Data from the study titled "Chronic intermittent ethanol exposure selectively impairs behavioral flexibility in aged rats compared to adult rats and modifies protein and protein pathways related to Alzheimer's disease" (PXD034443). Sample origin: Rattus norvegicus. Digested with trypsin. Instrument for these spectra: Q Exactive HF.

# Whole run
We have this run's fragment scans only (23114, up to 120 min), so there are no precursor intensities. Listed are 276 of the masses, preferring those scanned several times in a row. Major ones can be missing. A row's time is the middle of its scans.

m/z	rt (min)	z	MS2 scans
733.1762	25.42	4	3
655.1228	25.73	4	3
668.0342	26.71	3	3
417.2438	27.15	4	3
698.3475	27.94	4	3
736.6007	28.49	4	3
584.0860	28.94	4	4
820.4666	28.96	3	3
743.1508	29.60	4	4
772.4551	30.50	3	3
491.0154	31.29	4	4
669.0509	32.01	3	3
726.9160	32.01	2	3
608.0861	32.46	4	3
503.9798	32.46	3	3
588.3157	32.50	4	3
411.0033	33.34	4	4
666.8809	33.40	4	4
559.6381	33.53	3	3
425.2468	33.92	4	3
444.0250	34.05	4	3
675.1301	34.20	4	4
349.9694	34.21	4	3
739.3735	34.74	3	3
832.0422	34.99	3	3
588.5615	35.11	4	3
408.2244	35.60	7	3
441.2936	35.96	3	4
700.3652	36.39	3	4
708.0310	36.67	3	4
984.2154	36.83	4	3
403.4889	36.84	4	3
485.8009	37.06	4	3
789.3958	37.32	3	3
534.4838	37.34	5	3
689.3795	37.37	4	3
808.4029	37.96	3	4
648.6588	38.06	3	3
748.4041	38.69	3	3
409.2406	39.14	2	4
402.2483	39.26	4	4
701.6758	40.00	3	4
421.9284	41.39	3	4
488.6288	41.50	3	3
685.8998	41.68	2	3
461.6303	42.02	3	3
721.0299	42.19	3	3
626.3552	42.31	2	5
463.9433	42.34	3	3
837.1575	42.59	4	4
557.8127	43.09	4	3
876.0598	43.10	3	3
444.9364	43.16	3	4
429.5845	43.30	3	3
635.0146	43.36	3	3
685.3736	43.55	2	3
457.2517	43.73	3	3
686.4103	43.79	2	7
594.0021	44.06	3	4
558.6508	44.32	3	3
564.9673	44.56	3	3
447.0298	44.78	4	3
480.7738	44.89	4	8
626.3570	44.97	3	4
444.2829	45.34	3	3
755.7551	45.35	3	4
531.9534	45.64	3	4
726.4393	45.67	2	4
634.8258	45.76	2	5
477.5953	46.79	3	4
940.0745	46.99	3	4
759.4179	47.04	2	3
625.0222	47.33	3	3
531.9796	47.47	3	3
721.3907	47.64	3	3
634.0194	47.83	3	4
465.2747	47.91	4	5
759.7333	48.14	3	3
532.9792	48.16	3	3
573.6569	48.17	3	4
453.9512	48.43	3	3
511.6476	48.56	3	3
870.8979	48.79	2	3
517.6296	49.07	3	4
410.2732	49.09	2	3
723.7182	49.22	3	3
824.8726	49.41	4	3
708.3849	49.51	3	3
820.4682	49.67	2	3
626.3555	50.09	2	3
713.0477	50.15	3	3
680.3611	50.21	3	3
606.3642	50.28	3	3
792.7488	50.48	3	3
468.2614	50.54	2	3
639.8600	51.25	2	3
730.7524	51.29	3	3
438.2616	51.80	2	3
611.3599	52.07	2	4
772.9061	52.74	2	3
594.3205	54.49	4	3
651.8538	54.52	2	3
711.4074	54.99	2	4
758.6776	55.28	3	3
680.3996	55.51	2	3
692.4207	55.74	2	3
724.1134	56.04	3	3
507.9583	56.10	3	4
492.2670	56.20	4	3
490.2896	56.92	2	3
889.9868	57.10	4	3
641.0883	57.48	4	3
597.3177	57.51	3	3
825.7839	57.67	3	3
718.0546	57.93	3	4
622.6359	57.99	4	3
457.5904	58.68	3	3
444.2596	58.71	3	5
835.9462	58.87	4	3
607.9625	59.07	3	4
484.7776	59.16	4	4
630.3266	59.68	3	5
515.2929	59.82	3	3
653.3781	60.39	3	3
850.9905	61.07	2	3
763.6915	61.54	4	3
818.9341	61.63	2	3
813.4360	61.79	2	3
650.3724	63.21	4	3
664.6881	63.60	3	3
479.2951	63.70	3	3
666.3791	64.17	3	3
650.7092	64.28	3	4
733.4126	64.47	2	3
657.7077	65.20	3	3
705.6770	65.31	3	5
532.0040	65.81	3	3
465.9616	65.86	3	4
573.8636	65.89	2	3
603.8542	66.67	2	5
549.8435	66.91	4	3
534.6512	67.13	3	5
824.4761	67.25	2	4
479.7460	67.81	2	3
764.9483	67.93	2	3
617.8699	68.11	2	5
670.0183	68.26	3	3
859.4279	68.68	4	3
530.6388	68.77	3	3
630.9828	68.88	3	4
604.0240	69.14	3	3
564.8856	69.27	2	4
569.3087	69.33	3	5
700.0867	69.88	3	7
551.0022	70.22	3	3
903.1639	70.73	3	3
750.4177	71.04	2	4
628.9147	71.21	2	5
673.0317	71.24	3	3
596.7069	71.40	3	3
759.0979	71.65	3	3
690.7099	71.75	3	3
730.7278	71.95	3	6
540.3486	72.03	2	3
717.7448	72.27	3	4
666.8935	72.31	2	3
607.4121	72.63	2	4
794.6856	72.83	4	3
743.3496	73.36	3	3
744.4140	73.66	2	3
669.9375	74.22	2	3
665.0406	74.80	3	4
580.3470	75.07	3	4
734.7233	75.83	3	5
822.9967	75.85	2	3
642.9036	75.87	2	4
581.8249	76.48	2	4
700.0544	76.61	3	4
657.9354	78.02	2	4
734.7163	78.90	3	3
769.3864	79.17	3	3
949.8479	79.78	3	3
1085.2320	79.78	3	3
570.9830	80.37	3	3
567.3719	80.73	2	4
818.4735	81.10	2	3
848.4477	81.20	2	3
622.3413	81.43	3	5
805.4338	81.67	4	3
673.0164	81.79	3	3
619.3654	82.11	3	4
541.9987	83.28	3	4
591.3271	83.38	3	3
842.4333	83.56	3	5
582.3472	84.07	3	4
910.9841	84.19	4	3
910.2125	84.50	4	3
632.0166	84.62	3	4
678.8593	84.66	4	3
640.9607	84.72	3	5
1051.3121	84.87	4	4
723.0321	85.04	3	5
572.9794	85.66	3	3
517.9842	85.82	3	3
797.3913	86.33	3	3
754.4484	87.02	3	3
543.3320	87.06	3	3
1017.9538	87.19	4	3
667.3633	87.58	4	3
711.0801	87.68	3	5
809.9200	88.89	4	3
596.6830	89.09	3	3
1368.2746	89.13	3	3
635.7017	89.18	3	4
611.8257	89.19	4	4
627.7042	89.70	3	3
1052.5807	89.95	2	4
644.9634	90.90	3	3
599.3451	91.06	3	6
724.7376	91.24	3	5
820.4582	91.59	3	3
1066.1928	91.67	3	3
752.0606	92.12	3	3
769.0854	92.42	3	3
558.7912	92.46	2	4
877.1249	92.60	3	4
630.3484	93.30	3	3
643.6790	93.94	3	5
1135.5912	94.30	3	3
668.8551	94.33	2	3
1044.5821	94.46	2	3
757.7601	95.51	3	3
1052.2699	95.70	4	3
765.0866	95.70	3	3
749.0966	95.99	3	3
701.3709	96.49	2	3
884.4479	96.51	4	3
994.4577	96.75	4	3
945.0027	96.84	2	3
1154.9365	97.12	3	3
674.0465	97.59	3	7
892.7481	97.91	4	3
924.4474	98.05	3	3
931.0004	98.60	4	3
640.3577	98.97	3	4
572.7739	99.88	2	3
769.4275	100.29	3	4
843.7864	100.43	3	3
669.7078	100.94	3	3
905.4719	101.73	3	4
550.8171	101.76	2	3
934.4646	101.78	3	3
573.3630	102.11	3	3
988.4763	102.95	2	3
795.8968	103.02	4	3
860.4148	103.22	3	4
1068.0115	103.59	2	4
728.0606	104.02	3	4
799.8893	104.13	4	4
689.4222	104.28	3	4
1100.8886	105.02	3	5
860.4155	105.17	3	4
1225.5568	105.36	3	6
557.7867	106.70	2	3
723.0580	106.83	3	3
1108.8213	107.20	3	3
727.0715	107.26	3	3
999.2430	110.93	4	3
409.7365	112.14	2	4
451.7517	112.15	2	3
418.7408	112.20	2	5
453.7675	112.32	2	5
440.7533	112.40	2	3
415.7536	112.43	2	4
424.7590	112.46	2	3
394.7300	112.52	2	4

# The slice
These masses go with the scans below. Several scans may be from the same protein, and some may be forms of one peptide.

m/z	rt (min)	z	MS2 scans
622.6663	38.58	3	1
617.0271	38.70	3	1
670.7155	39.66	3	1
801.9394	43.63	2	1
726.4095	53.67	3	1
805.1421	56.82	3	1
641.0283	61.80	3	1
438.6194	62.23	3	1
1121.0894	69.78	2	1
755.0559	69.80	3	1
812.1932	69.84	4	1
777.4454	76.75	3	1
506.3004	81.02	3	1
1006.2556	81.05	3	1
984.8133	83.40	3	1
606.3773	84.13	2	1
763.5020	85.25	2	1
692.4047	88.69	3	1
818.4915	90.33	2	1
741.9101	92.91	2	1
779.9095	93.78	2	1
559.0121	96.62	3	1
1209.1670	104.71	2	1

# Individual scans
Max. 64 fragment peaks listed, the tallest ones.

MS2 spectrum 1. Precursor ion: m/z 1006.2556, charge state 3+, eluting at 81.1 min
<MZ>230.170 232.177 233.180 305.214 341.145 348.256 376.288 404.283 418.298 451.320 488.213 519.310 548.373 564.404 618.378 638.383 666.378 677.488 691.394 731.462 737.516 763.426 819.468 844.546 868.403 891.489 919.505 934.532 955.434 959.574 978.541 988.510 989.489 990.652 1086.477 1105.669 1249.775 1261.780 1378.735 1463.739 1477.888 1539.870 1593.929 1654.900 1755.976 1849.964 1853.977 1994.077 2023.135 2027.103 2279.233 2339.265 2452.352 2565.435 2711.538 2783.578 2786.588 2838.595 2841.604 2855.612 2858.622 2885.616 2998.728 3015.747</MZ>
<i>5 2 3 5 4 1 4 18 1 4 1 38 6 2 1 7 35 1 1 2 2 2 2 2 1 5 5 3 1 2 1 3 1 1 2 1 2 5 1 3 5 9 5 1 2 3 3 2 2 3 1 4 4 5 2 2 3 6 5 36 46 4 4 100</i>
Candidate: [+304.2071]-K[+304.2071]QEAAILDYDRDIAEIIK[+304.2071] (90%)
Protein: Laminin subunit gamma-1 (Lamc1, F1MAA7)
Peak annotations:
- 305.214: cleaved tag
- 451.320: y1
- 564.404: y2
- 677.488: y3
- 737.516: b1
- 990.652: y6
- 1105.669: y7
- 1249.775: b6
- 1261.780: y8
- 1477.888: b8
- 1539.870: y10
- 1654.900: y11
- 1755.976: b10
- 2023.135: y15
- 2027.103: b12

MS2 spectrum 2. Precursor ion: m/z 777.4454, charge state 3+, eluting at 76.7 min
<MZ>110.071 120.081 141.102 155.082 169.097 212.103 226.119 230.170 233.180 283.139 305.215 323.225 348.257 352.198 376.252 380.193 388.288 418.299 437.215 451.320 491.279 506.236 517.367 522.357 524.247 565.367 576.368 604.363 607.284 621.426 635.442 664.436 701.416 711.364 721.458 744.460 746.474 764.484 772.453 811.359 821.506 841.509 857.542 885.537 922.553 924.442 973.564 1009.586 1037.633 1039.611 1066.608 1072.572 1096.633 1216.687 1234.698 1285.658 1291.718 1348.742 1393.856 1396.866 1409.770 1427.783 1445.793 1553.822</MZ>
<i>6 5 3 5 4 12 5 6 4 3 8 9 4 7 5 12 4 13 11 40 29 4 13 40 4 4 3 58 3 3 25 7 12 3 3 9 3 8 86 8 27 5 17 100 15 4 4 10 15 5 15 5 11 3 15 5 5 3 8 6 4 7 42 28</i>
Candidate: [+304.2071]-ADLPALPGGPAGSTGELAK[+304.2071] (99%)
Protein: Endonuclease (Endog, A6JTV7)
Peak annotations:
- 141.102: PA-CO internal
- 155.082: PG internal
- 169.097: PA internal
- 212.103: PGG internal
- 226.119: GPA internal
- 283.139: GGPA internal
- 305.215: cleaved tag
- 348.257: a1
- 376.252: b1
- 380.193: PGGPA internal
- 437.215: PGGPAG internal
- 451.320: y1
- 491.279: b2
- 522.357: y2
- 576.368: a3
- 604.363: b3
- 635.442: y3
- 701.416: b4
- 744.460: a5
- 746.474: y4-H2O
- 764.484: y4
- 772.453: b5
- 821.506: y5
- 857.542: a6
- 885.537: b6
- 922.553: y6
- 1009.586: y7
- 1039.611: b8
- 1066.608: y8
- 1096.633: b9
- 1216.687: y10-H2O
- 1234.698: y10
- 1291.718: y11
- 1348.742: y12
- 1427.783: y13-H2O
- 1445.793: y13

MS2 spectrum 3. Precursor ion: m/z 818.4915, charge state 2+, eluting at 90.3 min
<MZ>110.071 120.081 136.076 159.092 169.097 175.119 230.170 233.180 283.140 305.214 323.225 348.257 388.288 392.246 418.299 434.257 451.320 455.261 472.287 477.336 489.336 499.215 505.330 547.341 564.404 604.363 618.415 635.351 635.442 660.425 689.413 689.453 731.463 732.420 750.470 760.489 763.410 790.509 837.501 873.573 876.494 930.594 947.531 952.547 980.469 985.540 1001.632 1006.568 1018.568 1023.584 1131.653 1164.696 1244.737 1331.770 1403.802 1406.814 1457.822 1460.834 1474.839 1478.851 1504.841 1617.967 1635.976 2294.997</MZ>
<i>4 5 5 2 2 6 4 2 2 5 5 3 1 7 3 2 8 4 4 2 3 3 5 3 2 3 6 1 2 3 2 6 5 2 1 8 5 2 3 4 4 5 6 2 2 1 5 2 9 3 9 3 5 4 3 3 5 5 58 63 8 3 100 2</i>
Candidate: [+304.2071]-SILAAIGAYPLSR (99%)
Protein: Neuron-specific vesicular protein calcyon (Caly, P58821)
Peak annotations:
- 136.076: imm Y
- 175.119: y1
- 305.214: cleaved tag
- 392.246: b1
- 455.261: y4-NH3
- 472.287: y4
- 477.336: a2
- 505.330: b2
- 618.415: b3
- 635.351: y5
- 689.453: b4
- 760.489: b5
- 763.410: y7
- 873.573: b6
- 876.494: y8
- 930.594: b7
- 947.531: y9
- 1001.632: b8
- 1018.568: y10
- 1131.653: y11
- 1164.696: b9
- 1244.737: y12
- 1635.976: parent

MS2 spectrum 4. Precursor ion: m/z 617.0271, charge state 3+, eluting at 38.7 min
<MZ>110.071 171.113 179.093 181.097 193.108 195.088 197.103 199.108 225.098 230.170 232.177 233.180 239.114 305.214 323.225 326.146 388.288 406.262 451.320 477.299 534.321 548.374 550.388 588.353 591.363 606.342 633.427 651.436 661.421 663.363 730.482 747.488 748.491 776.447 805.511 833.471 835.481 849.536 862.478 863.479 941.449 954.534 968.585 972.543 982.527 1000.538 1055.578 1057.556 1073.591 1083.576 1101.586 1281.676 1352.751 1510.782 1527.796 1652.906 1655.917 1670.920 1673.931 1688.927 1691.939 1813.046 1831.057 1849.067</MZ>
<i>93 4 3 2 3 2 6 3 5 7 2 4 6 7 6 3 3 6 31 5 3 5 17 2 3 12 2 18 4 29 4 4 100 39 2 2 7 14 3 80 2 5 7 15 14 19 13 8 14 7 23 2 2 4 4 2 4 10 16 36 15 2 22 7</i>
Candidate: [+304.2071]-TAEGLSHTPTVK[+304.2071] (99%)
Protein: E3 ubiquitin-protein ligase pellino homolog (Peli1, A6JQ36)
Peak annotations:
- 110.071: imm H
- 171.113: GL internal
- 181.097: TP-H2O internal
- 197.103: SH-CO internal
- 199.108: TP internal
- 225.098: SH internal
- 239.114: HT internal
- 305.214: cleaved tag
- 326.146: SHT internal
- 406.262: b1
- 451.320: y1
- 477.299: b2
- 550.388: y2
- 606.342: b3
- 633.427: y3-H2O
- 651.436: y3
- 663.363: b4
- 730.482: y4-H2O
- 748.491: y4
- 776.447: b5
- 835.481: a6
- 849.536: y5
- 863.479: b6
- 968.585: y6-H2O
- 972.543: a7
- 982.527: b7-H2O
- 1000.538: b7
- 1073.591: a8
- 1083.576: b8-H2O
- 1101.586: b8
- 1281.676: b10-H2O
- 1849.067: parent

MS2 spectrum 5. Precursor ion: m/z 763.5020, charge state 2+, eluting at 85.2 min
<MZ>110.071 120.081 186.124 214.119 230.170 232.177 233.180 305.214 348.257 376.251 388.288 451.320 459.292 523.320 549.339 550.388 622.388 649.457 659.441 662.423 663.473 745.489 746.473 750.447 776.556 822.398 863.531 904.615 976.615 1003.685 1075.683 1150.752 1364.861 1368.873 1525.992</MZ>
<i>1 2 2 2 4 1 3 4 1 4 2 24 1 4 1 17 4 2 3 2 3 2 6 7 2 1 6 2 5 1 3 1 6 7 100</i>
Candidate: [+304.2071]-AFVQILVK[+304.2071] (99%)
Protein: WD repeat and FYVE domain-containing protein 3 (Wdfy3, A0A8I6A7K7)
Peak annotations:
- 120.081: imm F
- 305.214: cleaved tag
- 348.257: a1
- 376.251: b1
- 451.320: y1
- 523.320: b2
- 550.388: y2
- 622.388: b3
- 663.473: y3
- 750.447: b4
- 776.556: y4
- 863.531: b5
- 904.615: y5
- 976.615: b6
- 1003.685: y6
- 1075.683: b7
- 1150.752: y7
- 1525.992: parent

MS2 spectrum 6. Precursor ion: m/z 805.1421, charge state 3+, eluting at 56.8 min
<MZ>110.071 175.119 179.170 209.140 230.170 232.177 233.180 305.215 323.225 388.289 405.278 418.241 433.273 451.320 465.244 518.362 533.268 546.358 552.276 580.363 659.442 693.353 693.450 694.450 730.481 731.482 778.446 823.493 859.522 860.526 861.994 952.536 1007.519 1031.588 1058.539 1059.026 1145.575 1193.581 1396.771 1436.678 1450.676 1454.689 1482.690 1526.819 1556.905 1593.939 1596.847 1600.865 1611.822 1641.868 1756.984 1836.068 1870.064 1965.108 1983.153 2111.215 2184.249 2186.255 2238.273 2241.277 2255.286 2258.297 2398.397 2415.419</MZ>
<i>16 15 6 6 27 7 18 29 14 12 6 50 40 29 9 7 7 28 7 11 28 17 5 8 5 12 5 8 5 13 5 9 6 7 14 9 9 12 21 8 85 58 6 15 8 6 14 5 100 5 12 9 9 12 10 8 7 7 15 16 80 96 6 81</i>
Candidate: [+304.2071]-QLLAEGNK[+304.2071]EELEK[+304.2071] (90%)
Protein: Phosphoglucomutase 2 (Pgm2, F7FLB2)
Peak annotations:
- 305.215: cleaved tag
- 405.278: a1
- 433.273: b1
- 451.320: y1
- 518.362: a2
- 546.358: b2
- 580.363: y2
- 659.442: b3
- 693.450: y3
- 730.481: b4
- 859.522: b5

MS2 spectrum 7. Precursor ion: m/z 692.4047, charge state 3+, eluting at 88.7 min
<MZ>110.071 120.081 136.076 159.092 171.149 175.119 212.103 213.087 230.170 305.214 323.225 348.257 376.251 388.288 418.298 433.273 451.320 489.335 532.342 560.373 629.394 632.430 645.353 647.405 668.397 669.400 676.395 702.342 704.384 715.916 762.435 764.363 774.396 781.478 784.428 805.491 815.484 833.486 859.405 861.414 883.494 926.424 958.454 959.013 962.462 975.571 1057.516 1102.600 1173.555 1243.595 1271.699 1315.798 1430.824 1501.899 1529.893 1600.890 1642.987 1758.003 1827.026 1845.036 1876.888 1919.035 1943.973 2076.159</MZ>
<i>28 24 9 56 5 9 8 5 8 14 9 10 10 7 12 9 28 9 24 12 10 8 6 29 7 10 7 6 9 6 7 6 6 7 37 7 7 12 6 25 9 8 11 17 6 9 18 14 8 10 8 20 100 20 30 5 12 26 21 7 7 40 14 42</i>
Candidate: [+304.2071]-GAVHDVK[+304.2071]DVLDSVL (98%)
Protein: Dermcidin (DCD, P81605, Homo sapiens), a common contaminant
Peak annotations:
- 110.071: imm H
- 305.214: cleaved tag
- 433.273: b2
- 532.342: b3
- 647.405: DVK[+304.2071] internal
- 669.400: b4
- 715.916: b8^2
- 762.435: DVK[+304.2071]D internal
- 784.428: b5
- 883.494: b6
- 1315.798: b7
- 1430.824: b8
- 1501.899: a9
- 1529.893: b9
- 1642.987: b10
- 1758.003: b11
- 1827.026: b12-H2O
- 1845.036: b12

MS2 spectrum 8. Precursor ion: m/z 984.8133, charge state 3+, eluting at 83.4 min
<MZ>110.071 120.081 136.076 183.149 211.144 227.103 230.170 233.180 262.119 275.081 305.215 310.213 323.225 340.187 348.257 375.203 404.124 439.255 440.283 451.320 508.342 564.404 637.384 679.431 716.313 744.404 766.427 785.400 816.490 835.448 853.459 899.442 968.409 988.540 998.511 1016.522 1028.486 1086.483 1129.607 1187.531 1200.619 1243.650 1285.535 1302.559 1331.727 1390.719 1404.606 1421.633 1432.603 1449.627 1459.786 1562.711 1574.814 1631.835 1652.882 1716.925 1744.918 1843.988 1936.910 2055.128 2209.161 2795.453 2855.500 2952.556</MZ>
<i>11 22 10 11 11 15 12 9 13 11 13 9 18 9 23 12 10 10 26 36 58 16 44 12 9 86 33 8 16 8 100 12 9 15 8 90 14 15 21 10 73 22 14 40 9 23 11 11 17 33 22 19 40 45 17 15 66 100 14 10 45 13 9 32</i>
Candidate: [+304.2071]-C[+57.0215]NENYTTDFIFNLYSEEGK[+304.2071] (99%)
Protein: ATP-dependent 6-phosphofructokinase, muscle type (Pfkm, P47858)
Peak annotations:
- 120.081: imm F
- 136.076: imm Y
- 262.119: FN internal
- 305.215: cleaved tag
- 375.203: y4-NH3^2
- 451.320: y1
- 508.342: y2
- 637.384: y3
- 766.427: y4
- 835.448: y5-H2O
- 853.459: y5
- 968.409: b5-NH3
- 998.511: y6-H2O
- 1016.522: y6
- 1086.483: b6
- 1129.607: y7
- 1187.531: b7
- 1243.650: y8
- 1285.535: b8-NH3
- 1302.559: b8
- 1390.719: y9
- 1421.633: a9
- 1432.603: b9-NH3
- 1449.627: b9
- 1562.711: b10
- 1936.910: b13

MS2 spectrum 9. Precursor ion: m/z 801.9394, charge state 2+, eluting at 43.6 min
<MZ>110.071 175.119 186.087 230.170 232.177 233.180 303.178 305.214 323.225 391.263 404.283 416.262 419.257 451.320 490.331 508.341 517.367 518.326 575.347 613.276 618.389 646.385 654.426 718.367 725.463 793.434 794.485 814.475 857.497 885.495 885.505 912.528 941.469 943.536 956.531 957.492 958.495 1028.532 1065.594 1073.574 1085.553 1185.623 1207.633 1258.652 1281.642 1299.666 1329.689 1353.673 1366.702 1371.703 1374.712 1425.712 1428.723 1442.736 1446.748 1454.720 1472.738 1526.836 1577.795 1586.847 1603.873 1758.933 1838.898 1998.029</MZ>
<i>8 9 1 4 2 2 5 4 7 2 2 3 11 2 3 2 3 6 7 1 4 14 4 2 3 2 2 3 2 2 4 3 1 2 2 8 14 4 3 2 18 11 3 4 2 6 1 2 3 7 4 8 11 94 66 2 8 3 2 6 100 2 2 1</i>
Candidate: [+304.2071]-NVGAPAAGMNAAVR (99%)
Protein: ATP-dependent 6-phosphofructokinase, muscle type (Pfkm, P47858) (or a close relative)
Peak annotations:
- 175.119: y1
- 305.214: cleaved tag
- 391.263: a1
- 416.262: y4
- 419.257: b1
- 490.331: a2
- 518.326: b2
- 575.347: b3
- 618.389: a4
- 646.385: b4
- 718.367: y7
- 814.475: b6
- 885.505: b7
- 957.492: y10
- 1028.532: y11
- 1073.574: b9
- 1085.553: y12
- 1258.652: b11
- 1329.689: b12

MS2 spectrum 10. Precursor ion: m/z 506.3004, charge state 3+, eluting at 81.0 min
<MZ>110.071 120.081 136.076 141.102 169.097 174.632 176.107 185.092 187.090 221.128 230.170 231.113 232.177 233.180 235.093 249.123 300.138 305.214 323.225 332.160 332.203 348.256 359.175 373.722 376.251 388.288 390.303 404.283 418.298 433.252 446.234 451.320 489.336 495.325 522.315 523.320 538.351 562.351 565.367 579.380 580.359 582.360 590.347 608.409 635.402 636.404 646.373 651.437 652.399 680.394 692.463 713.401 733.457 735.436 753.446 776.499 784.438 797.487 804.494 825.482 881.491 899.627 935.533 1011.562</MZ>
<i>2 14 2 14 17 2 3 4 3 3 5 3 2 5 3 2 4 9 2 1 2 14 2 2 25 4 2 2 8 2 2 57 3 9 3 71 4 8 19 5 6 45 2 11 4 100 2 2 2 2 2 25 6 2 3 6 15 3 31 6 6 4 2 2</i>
Candidate: [+304.2071]-AFLPAMMK[+304.2071] (99%)
Protein: Estradiol 17-beta-dehydrogenase 11 (Hsd17b11, Q6AYS8)
Peak annotations:
- 120.081: imm F
- 141.102: PA-CO internal
- 169.097: PA internal
- 300.138: PAM internal
- 305.214: cleaved tag
- 348.256: a1
- 376.251: b1
- 451.320: y1
- 495.325: a2
- 523.320: b2
- 582.360: y2
- 608.409: a3
- 636.404: b3
- 713.401: y3
- 733.457: b4
- 776.499: a5
- 784.438: y4
- 804.494: b5
- 881.491: y5
- 935.533: b6

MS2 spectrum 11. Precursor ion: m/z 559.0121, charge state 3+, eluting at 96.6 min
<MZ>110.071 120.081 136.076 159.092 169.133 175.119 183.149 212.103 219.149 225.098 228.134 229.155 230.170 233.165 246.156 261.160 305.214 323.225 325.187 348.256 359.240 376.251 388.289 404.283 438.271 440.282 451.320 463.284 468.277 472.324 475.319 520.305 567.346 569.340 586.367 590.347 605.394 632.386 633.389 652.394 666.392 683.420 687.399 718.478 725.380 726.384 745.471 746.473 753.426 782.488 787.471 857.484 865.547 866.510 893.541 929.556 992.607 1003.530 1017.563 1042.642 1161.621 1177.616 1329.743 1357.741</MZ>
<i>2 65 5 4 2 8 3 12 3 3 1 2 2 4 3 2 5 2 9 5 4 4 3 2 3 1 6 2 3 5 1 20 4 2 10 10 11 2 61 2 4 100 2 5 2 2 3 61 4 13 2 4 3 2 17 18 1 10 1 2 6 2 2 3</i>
Candidate: [+304.2071]-ASGLLFVPNILAR (99%)
Protein: Endonuclease (Endog, A6JTV7)
Peak annotations:
- 120.081: imm F
- 175.119: y1
- 212.103: PN internal
- 228.134: NI internal
- 233.165: LF-CO internal
- 246.156: y2
- 261.160: LF internal
- 305.214: cleaved tag
- 325.187: PNI internal
- 348.256: a1
- 359.240: y3
- 376.251: b1
- 438.271: PNIL internal
- 463.284: b2
- 472.324: y4
- 520.305: b3
- 569.340: y5-NH3
- 586.367: y5
- 605.394: a4
- 633.389: b4
- 666.392: y6-NH3
- 683.420: y6
- 718.478: a5
- 746.473: b5
- 782.488: y7
- 865.547: a6
- 893.541: b6
- 929.556: y8
- 992.607: b7
- 1042.642: y9

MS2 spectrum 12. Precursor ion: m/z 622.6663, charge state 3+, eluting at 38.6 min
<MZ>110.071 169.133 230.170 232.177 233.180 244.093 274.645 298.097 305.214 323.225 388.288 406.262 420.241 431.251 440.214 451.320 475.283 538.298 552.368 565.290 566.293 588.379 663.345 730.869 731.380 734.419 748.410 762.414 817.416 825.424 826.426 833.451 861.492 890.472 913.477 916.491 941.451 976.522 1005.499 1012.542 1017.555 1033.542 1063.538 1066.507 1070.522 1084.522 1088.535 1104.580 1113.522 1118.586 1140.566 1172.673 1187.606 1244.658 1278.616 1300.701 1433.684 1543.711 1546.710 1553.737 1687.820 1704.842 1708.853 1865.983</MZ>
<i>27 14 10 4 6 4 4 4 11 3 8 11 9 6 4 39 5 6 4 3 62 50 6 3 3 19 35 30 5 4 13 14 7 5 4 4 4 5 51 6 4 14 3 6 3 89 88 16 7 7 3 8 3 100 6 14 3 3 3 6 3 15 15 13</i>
Candidate: [+304.2071]-TC[+57.0215]PVAGDIC[+57.0215]HK[+304.2071] (99%)
Protein: Small G protein signaling modulator 2 (Sgsm2, A0A0U1RS33)
Peak annotations:
- 110.071: imm H
- 244.093: AGD internal
- 298.097: C[+57.0215]H internal
- 305.214: cleaved tag
- 406.262: b1
- 431.251: y4^2
- 440.214: PVAGD internal
- 451.320: y1
- 538.298: a2
- 566.293: b2
- 588.379: y2
- 663.345: b3
- 730.869: y10^2
- 731.380: y3-NH3
- 734.419: a4
- 748.410: y3
- 762.414: b4
- 833.451: b5
- 861.492: y4
- 890.472: b6
- 976.522: y5
- 1005.499: b7
- 1033.542: y6
- 1104.580: y7
- 1118.586: b8
- 1278.616: b9
- 1300.701: y9
- 1865.983: parent

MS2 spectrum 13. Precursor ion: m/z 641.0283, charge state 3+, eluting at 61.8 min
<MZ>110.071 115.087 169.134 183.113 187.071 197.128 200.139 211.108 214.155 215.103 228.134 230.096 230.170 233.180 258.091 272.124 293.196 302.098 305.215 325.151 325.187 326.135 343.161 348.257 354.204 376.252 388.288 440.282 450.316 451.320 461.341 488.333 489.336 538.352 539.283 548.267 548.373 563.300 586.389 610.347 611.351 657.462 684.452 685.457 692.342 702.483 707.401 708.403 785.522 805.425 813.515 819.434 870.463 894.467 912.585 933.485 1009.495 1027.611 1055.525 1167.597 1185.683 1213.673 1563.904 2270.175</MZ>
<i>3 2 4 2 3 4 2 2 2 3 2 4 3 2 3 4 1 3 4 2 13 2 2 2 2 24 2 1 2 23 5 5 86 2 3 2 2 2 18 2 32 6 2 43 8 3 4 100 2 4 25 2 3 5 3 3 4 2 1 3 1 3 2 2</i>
Candidate: [+304.2071]-AIPVQVDGEPC[+57.0215]K[+304.2071] (99%)
Protein: Diacylglycerol kinase zeta (Dgkz, O08560)
Peak annotations:
- 169.134: PV-CO internal
- 187.071: GE internal
- 197.128: PV internal
- 200.139: VQ-CO internal
- 215.103: VD internal
- 228.134: VQ internal
- 230.096: PC[+57.0215]-CO internal
- 258.091: PC[+57.0215] internal
- 272.124: VDG internal
- 302.098: DGE internal
- 305.215: cleaved tag
- 325.187: PVQ internal
- 343.161: QVD internal
- 348.257: a1
- 376.252: b1
- 451.320: y1
- 461.341: a2
- 489.336: b2
- 539.283: PVQVD internal
- 586.389: b3
- 611.351: y2
- 657.462: a4
- 685.457: b4
- 708.403: y3
- 785.522: a5
- 813.515: b5
- 819.434: y4-H2O
- 894.467: y5
- 912.585: b6
- 1009.495: y6
- 1027.611: b7
- 1185.683: a9
- 1213.673: b9

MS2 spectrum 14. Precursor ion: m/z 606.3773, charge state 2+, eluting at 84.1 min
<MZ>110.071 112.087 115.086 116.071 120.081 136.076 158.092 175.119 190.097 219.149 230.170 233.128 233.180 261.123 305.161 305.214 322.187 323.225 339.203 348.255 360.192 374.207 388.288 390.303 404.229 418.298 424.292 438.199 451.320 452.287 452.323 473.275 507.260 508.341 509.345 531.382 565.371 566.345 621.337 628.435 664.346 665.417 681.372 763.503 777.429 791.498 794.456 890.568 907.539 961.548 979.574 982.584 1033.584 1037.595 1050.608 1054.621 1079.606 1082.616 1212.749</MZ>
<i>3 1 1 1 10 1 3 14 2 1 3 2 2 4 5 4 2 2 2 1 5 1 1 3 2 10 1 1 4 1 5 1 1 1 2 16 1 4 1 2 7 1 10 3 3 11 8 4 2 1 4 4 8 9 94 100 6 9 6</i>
Candidate: [+304.2071]-ILPYVFR (99%)
Protein: Importin N-terminal domain-containing protein (Ipo11, A0ABK0LEZ4)
Peak annotations:
- 112.087: imm R-NH3
- 120.081: imm F
- 136.076: imm Y
- 158.092: y1-NH3
- 175.119: y1
- 305.161: y2-NH3
- 305.214: cleaved tag
- 322.187: y2
- 360.192: PYV internal
- 374.207: LPY internal
- 390.303: a1
- 404.229: y3-NH3
- 418.298: b1
- 473.275: LPYV internal
- 507.260: PYVF internal
- 531.382: b2
- 628.435: b3
- 664.346: y5-NH3
- 681.372: y5
- 763.503: a4
- 777.429: y6-NH3
- 791.498: b4
- 794.456: y6
- 890.568: b5

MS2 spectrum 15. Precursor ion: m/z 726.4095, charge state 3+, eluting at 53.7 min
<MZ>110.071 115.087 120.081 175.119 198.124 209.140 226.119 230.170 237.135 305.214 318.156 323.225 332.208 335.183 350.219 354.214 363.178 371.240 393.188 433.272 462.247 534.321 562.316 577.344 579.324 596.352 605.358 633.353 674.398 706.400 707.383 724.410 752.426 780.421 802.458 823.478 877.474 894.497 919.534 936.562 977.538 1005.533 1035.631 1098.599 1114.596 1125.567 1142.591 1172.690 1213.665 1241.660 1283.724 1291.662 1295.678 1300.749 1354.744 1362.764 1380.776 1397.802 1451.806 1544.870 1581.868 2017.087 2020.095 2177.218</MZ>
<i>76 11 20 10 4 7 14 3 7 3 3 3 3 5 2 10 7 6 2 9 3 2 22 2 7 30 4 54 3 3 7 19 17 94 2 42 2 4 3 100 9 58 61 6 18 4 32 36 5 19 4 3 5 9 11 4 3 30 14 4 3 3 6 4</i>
Candidate: [+304.2071]-QEAFPQHVLVQPQPVR (99%)
Protein: Myocardin related transcription factor B (Mrtfb, A0A8I6GJE3)
Peak annotations:
- 110.071: imm H
- 120.081: imm F
- 175.119: y1
- 198.124: PQ-CO internal
- 209.140: HV-CO internal
- 226.119: PQ internal
- 237.135: HV internal
- 305.214: cleaved tag
- 350.219: HVL internal
- 354.214: y3-NH3
- 363.178: PQH internal
- 371.240: y3
- 433.272: b1
- 462.247: PQHV internal
- 534.321: a2
- 562.316: b2
- 579.324: y5-NH3
- 596.352: y5
- 605.358: a3
- 633.353: b3
- 674.398: PQHVLV internal
- 707.383: y6-NH3
- 724.410: y6
- 752.426: a4
- 780.421: b4
- 823.478: y7
- 877.474: b5
- 919.534: y8-NH3
- 936.562: y8
- 977.538: a6
- 1005.533: b6
- 1035.631: y9
- 1114.596: a7
- 1125.567: b7-NH3
- 1142.591: b7
- 1172.690: y10
- 1213.665: a8
- 1241.660: b8
- 1283.724: y11-NH3
- 1300.749: y11
- 1354.744: b9
- 1380.776: y12-NH3
- 1397.802: y12
- 1544.870: y13
- 1581.868: b11
- 2177.218: parent

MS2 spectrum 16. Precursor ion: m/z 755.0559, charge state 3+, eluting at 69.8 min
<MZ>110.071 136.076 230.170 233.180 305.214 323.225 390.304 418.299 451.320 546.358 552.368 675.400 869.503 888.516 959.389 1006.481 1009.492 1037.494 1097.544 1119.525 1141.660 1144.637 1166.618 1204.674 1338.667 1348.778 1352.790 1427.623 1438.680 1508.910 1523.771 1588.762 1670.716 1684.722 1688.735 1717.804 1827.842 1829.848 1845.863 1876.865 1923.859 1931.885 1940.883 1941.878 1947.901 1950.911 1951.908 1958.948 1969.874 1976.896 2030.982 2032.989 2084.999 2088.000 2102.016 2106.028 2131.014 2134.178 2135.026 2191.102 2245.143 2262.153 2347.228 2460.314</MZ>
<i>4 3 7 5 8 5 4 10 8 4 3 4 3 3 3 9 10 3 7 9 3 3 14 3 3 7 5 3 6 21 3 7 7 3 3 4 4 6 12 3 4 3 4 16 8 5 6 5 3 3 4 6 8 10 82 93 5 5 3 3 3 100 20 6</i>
Candidate: [+304.2071]-IQESYGDVYGIC[+57.0215]TK[+304.2071] with a sodium ion in place of a proton (+21.982 Da); the site is not settled (40%); else something else (60%)
Protein: Plasma membrane calcium-transporting ATPase 1 (Atp2b1, P11505), if the peptide is right
Peak annotations:
- 136.076: imm Y
- 305.214: cleaved tag
- 390.304: a1
- 418.299: b1
- 451.320: y1
- 546.358: b2
- 552.368: y2
- 675.400: b3
- 1119.525: b7
- 1144.637: y7
- 1338.667: y9
- 1438.680: b10
- 1588.762: y11
- 1717.804: y12
- 1827.842: y13-H2O
- 1845.863: y13

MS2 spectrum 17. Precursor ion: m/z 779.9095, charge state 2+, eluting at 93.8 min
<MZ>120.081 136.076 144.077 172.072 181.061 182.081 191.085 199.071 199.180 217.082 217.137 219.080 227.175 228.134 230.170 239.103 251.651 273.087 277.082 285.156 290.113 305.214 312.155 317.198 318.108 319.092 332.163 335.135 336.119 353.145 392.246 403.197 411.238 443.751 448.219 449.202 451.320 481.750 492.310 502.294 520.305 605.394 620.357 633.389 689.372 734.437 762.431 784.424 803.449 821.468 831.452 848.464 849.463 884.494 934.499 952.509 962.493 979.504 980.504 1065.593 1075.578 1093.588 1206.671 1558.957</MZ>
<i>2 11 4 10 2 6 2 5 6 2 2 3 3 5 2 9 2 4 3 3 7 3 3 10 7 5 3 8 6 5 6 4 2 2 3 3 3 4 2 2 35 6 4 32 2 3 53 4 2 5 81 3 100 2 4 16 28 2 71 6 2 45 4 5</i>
Candidate: [+304.2071]-SQIESMLINGY (99%)
Protein: T-complex protein 1 subunit alpha (Tcp1, P28480)
Peak annotations:
- 136.076: imm Y
- 144.077: NG-CO internal
- 172.072: NG internal
- 182.081: y1
- 191.085: SM-CO internal
- 199.071: ES-H2O internal
- 199.180: LI-CO internal
- 217.082: ES internal
- 219.080: SM internal
- 227.175: LI internal
- 228.134: IN internal
- 239.103: y2
- 285.156: ING internal
- 305.214: cleaved tag
- 332.163: SML internal
- 335.135: y3-H2O
- 336.119: y3-NH3
- 353.145: y3
- 392.246: b1
- 448.219: y4-H2O
- 449.202: y4-NH3
- 492.310: a2
- 502.294: b2-H2O
- 520.305: b2
- 605.394: a3
- 633.389: b3
- 734.437: a4
- 762.431: b4
- 821.468: a5
- 831.452: b5-H2O
- 849.463: b5
- 952.509: a6
- 962.493: b6-H2O
- 980.504: b6
- 1065.593: a7
- 1075.578: b7-H2O
- 1093.588: b7
- 1206.671: b8

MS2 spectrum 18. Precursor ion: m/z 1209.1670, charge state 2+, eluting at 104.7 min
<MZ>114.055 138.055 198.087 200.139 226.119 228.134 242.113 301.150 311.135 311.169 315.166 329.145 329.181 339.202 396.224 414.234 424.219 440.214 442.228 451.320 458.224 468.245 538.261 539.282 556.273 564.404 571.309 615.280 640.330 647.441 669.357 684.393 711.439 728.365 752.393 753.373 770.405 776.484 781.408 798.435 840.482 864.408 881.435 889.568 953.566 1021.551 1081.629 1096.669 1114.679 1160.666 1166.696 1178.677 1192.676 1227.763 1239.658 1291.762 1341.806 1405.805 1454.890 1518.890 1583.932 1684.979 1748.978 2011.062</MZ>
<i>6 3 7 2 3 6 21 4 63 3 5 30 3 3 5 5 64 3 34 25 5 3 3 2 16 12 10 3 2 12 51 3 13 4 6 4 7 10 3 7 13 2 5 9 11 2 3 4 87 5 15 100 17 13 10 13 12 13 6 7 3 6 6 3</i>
Candidate: [+42.0106]-AQSINITELNLPQLEM[+15.9949]LK[+304.2071] (99%)
Protein: Prefoldin subunit 5 (Pfdn5_predicted, A6KCU4)
Peak annotations:
- 114.055: b1
- 200.139: IN-CO internal
- 226.119: PQ internal
- 228.134: IN internal
- 242.113: b2
- 301.150: a3
- 311.135: b3-H2O
- 311.169: QSI-H2O internal
- 315.166: SIN internal
- 329.145: b3
- 329.181: QSI internal
- 339.202: LPQ internal
- 414.234: a4
- 424.219: b4-H2O
- 442.228: b4
- 451.320: y1
- 458.224: NITE internal
- 468.245: PQLE internal
- 538.261: b5-H2O
- 556.273: b5
- 564.404: y2
- 615.280: PQLEM[+15.9949] internal
- 647.441: y3-CH4SO
- 669.357: b6
- 711.439: y3
- 728.365: PQLEM[+15.9949]L internal
- 752.393: b7-H2O
- 753.373: b7-NH3
- 770.405: b7
- 776.484: y4-CH4SO
- 840.482: y4
- 881.435: b8-H2O
- 889.568: y5-CH4SO
- 953.566: y5
- 1081.629: y6
- 1114.679: y7-CH4SO
- 1160.666: y7-H2O
- 1178.677: y7
- 1227.763: y8-CH4SO
- 1239.658: b11
- 1291.762: y8
- 1341.806: y9-CH4SO
- 1405.805: y9
- 1454.890: y10-CH4SO
- 1518.890: y10
- 1583.932: y11-CH4SO
- 1684.979: y12-CH4SO
- 1748.978: y12

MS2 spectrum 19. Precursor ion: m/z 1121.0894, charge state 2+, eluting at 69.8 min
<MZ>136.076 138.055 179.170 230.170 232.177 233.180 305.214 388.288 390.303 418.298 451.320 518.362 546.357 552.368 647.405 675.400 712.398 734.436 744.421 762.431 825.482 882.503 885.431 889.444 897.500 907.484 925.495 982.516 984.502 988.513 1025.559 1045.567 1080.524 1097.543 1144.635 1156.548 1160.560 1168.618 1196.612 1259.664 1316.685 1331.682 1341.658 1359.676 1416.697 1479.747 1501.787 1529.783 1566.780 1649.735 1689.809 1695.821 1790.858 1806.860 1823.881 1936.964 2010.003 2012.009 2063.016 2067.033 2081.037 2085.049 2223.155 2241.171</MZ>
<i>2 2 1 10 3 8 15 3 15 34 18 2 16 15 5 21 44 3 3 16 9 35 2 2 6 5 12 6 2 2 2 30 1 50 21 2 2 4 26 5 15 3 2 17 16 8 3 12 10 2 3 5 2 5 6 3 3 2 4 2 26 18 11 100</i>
Candidate: [+304.2071]-IQESYGDVYGIC[+57.0215]TK[+304.2071] (99%)
Protein: Plasma membrane calcium-transporting ATPase 1 (Atp2b1, P11505)
Peak annotations:
- 136.076: imm Y
- 305.214: cleaved tag
- 390.303: a1
- 418.298: b1
- 451.320: y1
- 518.362: a2
- 546.357: b2
- 552.368: y2
- 647.405: a3
- 675.400: b3
- 712.398: y3
- 734.436: a4
- 744.421: b4-H2O
- 762.431: b4
- 825.482: y4
- 882.503: y5
- 897.500: a5
- 907.484: b5-H2O
- 925.495: b5
- 982.516: b6
- 1045.567: y6
- 1080.524: b7-NH3
- 1097.543: b7
- 1144.635: y7
- 1168.618: a8
- 1196.612: b8
- 1259.664: y8
- 1316.685: y9
- 1331.682: a9
- 1341.658: b9-H2O
- 1359.676: b9
- 1416.697: b10
- 1479.747: y10
- 1501.787: a11
- 1529.783: b11
- 1566.780: y11
- 1689.809: b12
- 1695.821: y12
- 1790.858: b13
- 1806.860: y13-NH3
- 1823.881: y13
- 2241.171: parent

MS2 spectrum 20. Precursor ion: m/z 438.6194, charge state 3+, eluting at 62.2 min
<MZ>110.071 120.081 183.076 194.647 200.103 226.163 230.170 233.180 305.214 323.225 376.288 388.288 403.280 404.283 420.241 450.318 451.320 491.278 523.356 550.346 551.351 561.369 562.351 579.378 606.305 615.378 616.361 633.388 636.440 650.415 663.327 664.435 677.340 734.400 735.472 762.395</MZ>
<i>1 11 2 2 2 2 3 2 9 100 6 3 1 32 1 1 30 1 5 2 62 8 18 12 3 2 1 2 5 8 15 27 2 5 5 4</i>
Candidate: unknown

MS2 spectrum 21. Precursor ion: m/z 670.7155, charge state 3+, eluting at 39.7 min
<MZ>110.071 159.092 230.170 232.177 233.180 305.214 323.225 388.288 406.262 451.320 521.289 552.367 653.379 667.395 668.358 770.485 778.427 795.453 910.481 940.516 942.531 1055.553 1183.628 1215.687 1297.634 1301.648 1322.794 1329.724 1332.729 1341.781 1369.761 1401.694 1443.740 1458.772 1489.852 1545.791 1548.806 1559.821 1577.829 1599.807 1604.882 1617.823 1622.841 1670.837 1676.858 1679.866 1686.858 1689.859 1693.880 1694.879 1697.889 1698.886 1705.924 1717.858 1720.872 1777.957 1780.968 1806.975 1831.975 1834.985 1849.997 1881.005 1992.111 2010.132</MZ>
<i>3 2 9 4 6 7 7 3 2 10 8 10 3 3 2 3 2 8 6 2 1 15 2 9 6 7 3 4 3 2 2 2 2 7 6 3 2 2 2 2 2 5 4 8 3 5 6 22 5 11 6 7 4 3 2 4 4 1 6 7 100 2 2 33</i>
Candidate: [+304.2071]-TDFK[+304.2071]DQDTK[+304.2071] (99%)
Protein: E3 ubiquitin-protein ligase listerin (Ltn1, F1M9Q3)
Peak annotations:
- 305.214: cleaved tag
- 406.262: b1
- 451.320: y1
- 521.289: b2
- 552.367: y2
- 667.395: y3
- 668.358: b3
- 778.427: y4-NH3
- 795.453: y4
- 910.481: y5
- 1215.687: b5
- 1458.772: b7
- 1489.852: y7
- 1559.821: b8
- 1604.882: y8
- 2010.132: parent

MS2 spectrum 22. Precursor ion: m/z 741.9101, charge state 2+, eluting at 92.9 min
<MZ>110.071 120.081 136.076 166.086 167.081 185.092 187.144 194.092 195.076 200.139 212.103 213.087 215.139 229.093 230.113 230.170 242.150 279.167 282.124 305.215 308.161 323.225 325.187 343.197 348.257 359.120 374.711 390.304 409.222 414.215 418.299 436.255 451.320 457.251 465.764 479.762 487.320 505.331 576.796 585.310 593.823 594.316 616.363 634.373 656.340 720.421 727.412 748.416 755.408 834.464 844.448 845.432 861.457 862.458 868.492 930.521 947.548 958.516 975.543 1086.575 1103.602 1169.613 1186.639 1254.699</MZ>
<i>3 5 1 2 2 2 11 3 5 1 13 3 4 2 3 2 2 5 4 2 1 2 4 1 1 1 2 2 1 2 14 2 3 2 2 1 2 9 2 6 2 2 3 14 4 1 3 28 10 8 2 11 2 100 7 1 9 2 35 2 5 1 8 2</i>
Candidate: [+304.2071]-LSENNIQTIF (99%)
Protein: Integrin beta-1 (Itgb1, P49134)
Peak annotations:
- 120.081: imm F
- 166.086: y1
- 187.144: TI-CO internal
- 212.103: QT-H2O internal
- 215.139: TI internal
- 229.093: NN internal
- 230.113: QT internal
- 242.150: IQ internal
- 279.167: y2
- 305.215: cleaved tag
- 325.187: IQT-H2O internal
- 343.197: IQT internal
- 390.304: a1
- 418.299: b1
- 487.320: b2-H2O
- 505.331: b2
- 616.363: b3-H2O
- 634.373: b3
- 720.421: a4
- 748.416: b4
- 834.464: a5
- 844.448: b5-H2O
- 845.432: b5-NH3
- 862.458: b5
- 947.548: a6
- 958.516: b6-NH3
- 975.543: b6
- 1086.575: b7-NH3
- 1103.602: b7
- 1186.639: b8-H2O

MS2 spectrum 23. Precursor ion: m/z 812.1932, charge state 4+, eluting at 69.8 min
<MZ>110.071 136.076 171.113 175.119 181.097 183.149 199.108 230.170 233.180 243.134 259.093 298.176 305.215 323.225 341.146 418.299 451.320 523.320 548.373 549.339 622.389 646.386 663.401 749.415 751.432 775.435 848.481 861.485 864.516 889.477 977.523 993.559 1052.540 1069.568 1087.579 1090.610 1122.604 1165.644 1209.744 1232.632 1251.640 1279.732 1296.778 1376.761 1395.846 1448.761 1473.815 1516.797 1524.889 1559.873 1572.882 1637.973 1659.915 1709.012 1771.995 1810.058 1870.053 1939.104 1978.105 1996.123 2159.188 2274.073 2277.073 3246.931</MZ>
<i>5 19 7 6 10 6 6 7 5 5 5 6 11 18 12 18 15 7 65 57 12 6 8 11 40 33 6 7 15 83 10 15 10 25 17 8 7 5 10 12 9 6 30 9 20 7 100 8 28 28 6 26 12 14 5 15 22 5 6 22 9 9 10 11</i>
Candidate: [+304.2071]-LMPENPTYGETAIEVSNK[+304.2071]DPK[+304.2071] (99%)
Protein: E3 ubiquitin-protein ligase listerin (Ltn1, F1M9Q3)
Peak annotations:
- 136.076: imm Y
- 171.113: PT-CO internal
- 181.097: PT-H2O internal
- 199.108: PT internal
- 243.134: IE internal
- 305.215: cleaved tag
- 341.146: PEN internal
- 418.299: b1
- 451.320: y1
- 548.373: y2
- 549.339: b2
- 646.386: b3
- 663.401: y3
- 749.415: SNK[+304.2071]D internal
- 775.435: b4
- 861.485: a5
- 889.477: b5
- 1069.568: b7-H2O
- 1087.579: b7
- 1209.744: y5
- 1232.632: b8-H2O
- 1296.778: y6
- 1395.846: y7
- 1524.889: y8
- 1637.973: y9
- 1709.012: y10
- 1810.058: y11
- 1939.104: y12
- 1978.105: y13-H2O
- 1996.123: y13
- 2159.188: y14

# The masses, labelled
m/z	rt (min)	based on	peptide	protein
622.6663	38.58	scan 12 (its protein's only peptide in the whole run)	[+304.2071]-TC[+57.0215]PVAGDIC[+57.0215]HK[+304.2071]	Sgsm2 (rests on one peptide)
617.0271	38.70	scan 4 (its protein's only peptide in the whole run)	[+304.2071]-TAEGLSHTPTVK[+304.2071]	Peli1 (rests on one peptide)
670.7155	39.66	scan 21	[+304.2071]-TDFK[+304.2071]DQDTK[+304.2071]	Ltn1
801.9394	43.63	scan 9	[+304.2071]-NVGAPAAGMNAAVR	Pfkm (or a close relative)
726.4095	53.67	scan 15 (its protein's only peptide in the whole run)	[+304.2071]-QEAFPQHVLVQPQPVR	Mrtfb (rests on one peptide)
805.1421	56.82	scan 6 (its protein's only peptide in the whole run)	[+304.2071]-QLLAEGNK[+304.2071]EELEK[+304.2071]	Pgm2 (rests on one peptide)
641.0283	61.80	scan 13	[+304.2071]-AIPVQVDGEPC[+57.0215]K[+304.2071]	Dgkz
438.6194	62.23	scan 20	unknown	-
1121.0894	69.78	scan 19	[+304.2071]-IQESYGDVYGIC[+57.0215]TK[+304.2071]	Atp2b1
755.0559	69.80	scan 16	[+304.2071]-IQESYGDVYGIC[+57.0215]TK[+304.2071] and a sodium ion in place of a proton (+21.982 Da), position not fixed by the fragments (only a guess)	Atp2b1, if the peptide is right
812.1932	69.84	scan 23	[+304.2071]-LMPENPTYGETAIEVSNK[+304.2071]DPK[+304.2071]	Ltn1
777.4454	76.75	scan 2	[+304.2071]-ADLPALPGGPAGSTGELAK[+304.2071]	Endog
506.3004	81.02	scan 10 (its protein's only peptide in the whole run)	[+304.2071]-AFLPAMMK[+304.2071]	Hsd17b11 (rests on one peptide)
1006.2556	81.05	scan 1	[+304.2071]-K[+304.2071]QEAAILDYDRDIAEIIK[+304.2071]	Lamc1
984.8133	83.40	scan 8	[+304.2071]-C[+57.0215]NENYTTDFIFNLYSEEGK[+304.2071]	Pfkm
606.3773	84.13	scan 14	[+304.2071]-ILPYVFR	Ipo11
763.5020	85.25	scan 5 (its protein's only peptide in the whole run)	[+304.2071]-AFVQILVK[+304.2071]	Wdfy3 (rests on one peptide)
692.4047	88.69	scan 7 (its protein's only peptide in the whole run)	[+304.2071]-GAVHDVK[+304.2071]DVLDSVL	DCD of Homo sapiens, a contaminant (rests on one peptide)
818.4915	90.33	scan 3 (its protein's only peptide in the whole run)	[+304.2071]-SILAAIGAYPLSR	Caly (rests on one peptide)
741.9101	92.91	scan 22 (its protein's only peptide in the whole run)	[+304.2071]-LSENNIQTIF	Itgb1 (rests on one peptide)
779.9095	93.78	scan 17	[+304.2071]-SQIESMLINGY	Tcp1
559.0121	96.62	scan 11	[+304.2071]-ASGLLFVPNILAR	Endog
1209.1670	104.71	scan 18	[+42.0106]-AQSINITELNLPQLEM[+15.9949]LK[+304.2071]	Prefoldin subunit 5 (A6KCU4)

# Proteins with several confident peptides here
- Scans 2 and 11: 2 peptides of Endonuclease (Endog, A6JTV7). These scans cover residues 45-63 and 270-282 of its 294 residues.
- Scans 8 and 9: 2 peptides of ATP-dependent 6-phosphofructokinase, muscle type (Pfkm, P47858). These scans cover residues 407-420 and 631-649 of its 780 residues. 1 of the peptides could also come from a close relative.
- Scans 21 and 23: 2 peptides of E3 ubiquitin-protein ligase listerin (Ltn1, F1M9Q3). These scans cover residues 1016-1024 and 1551-1571 of its 1798 residues.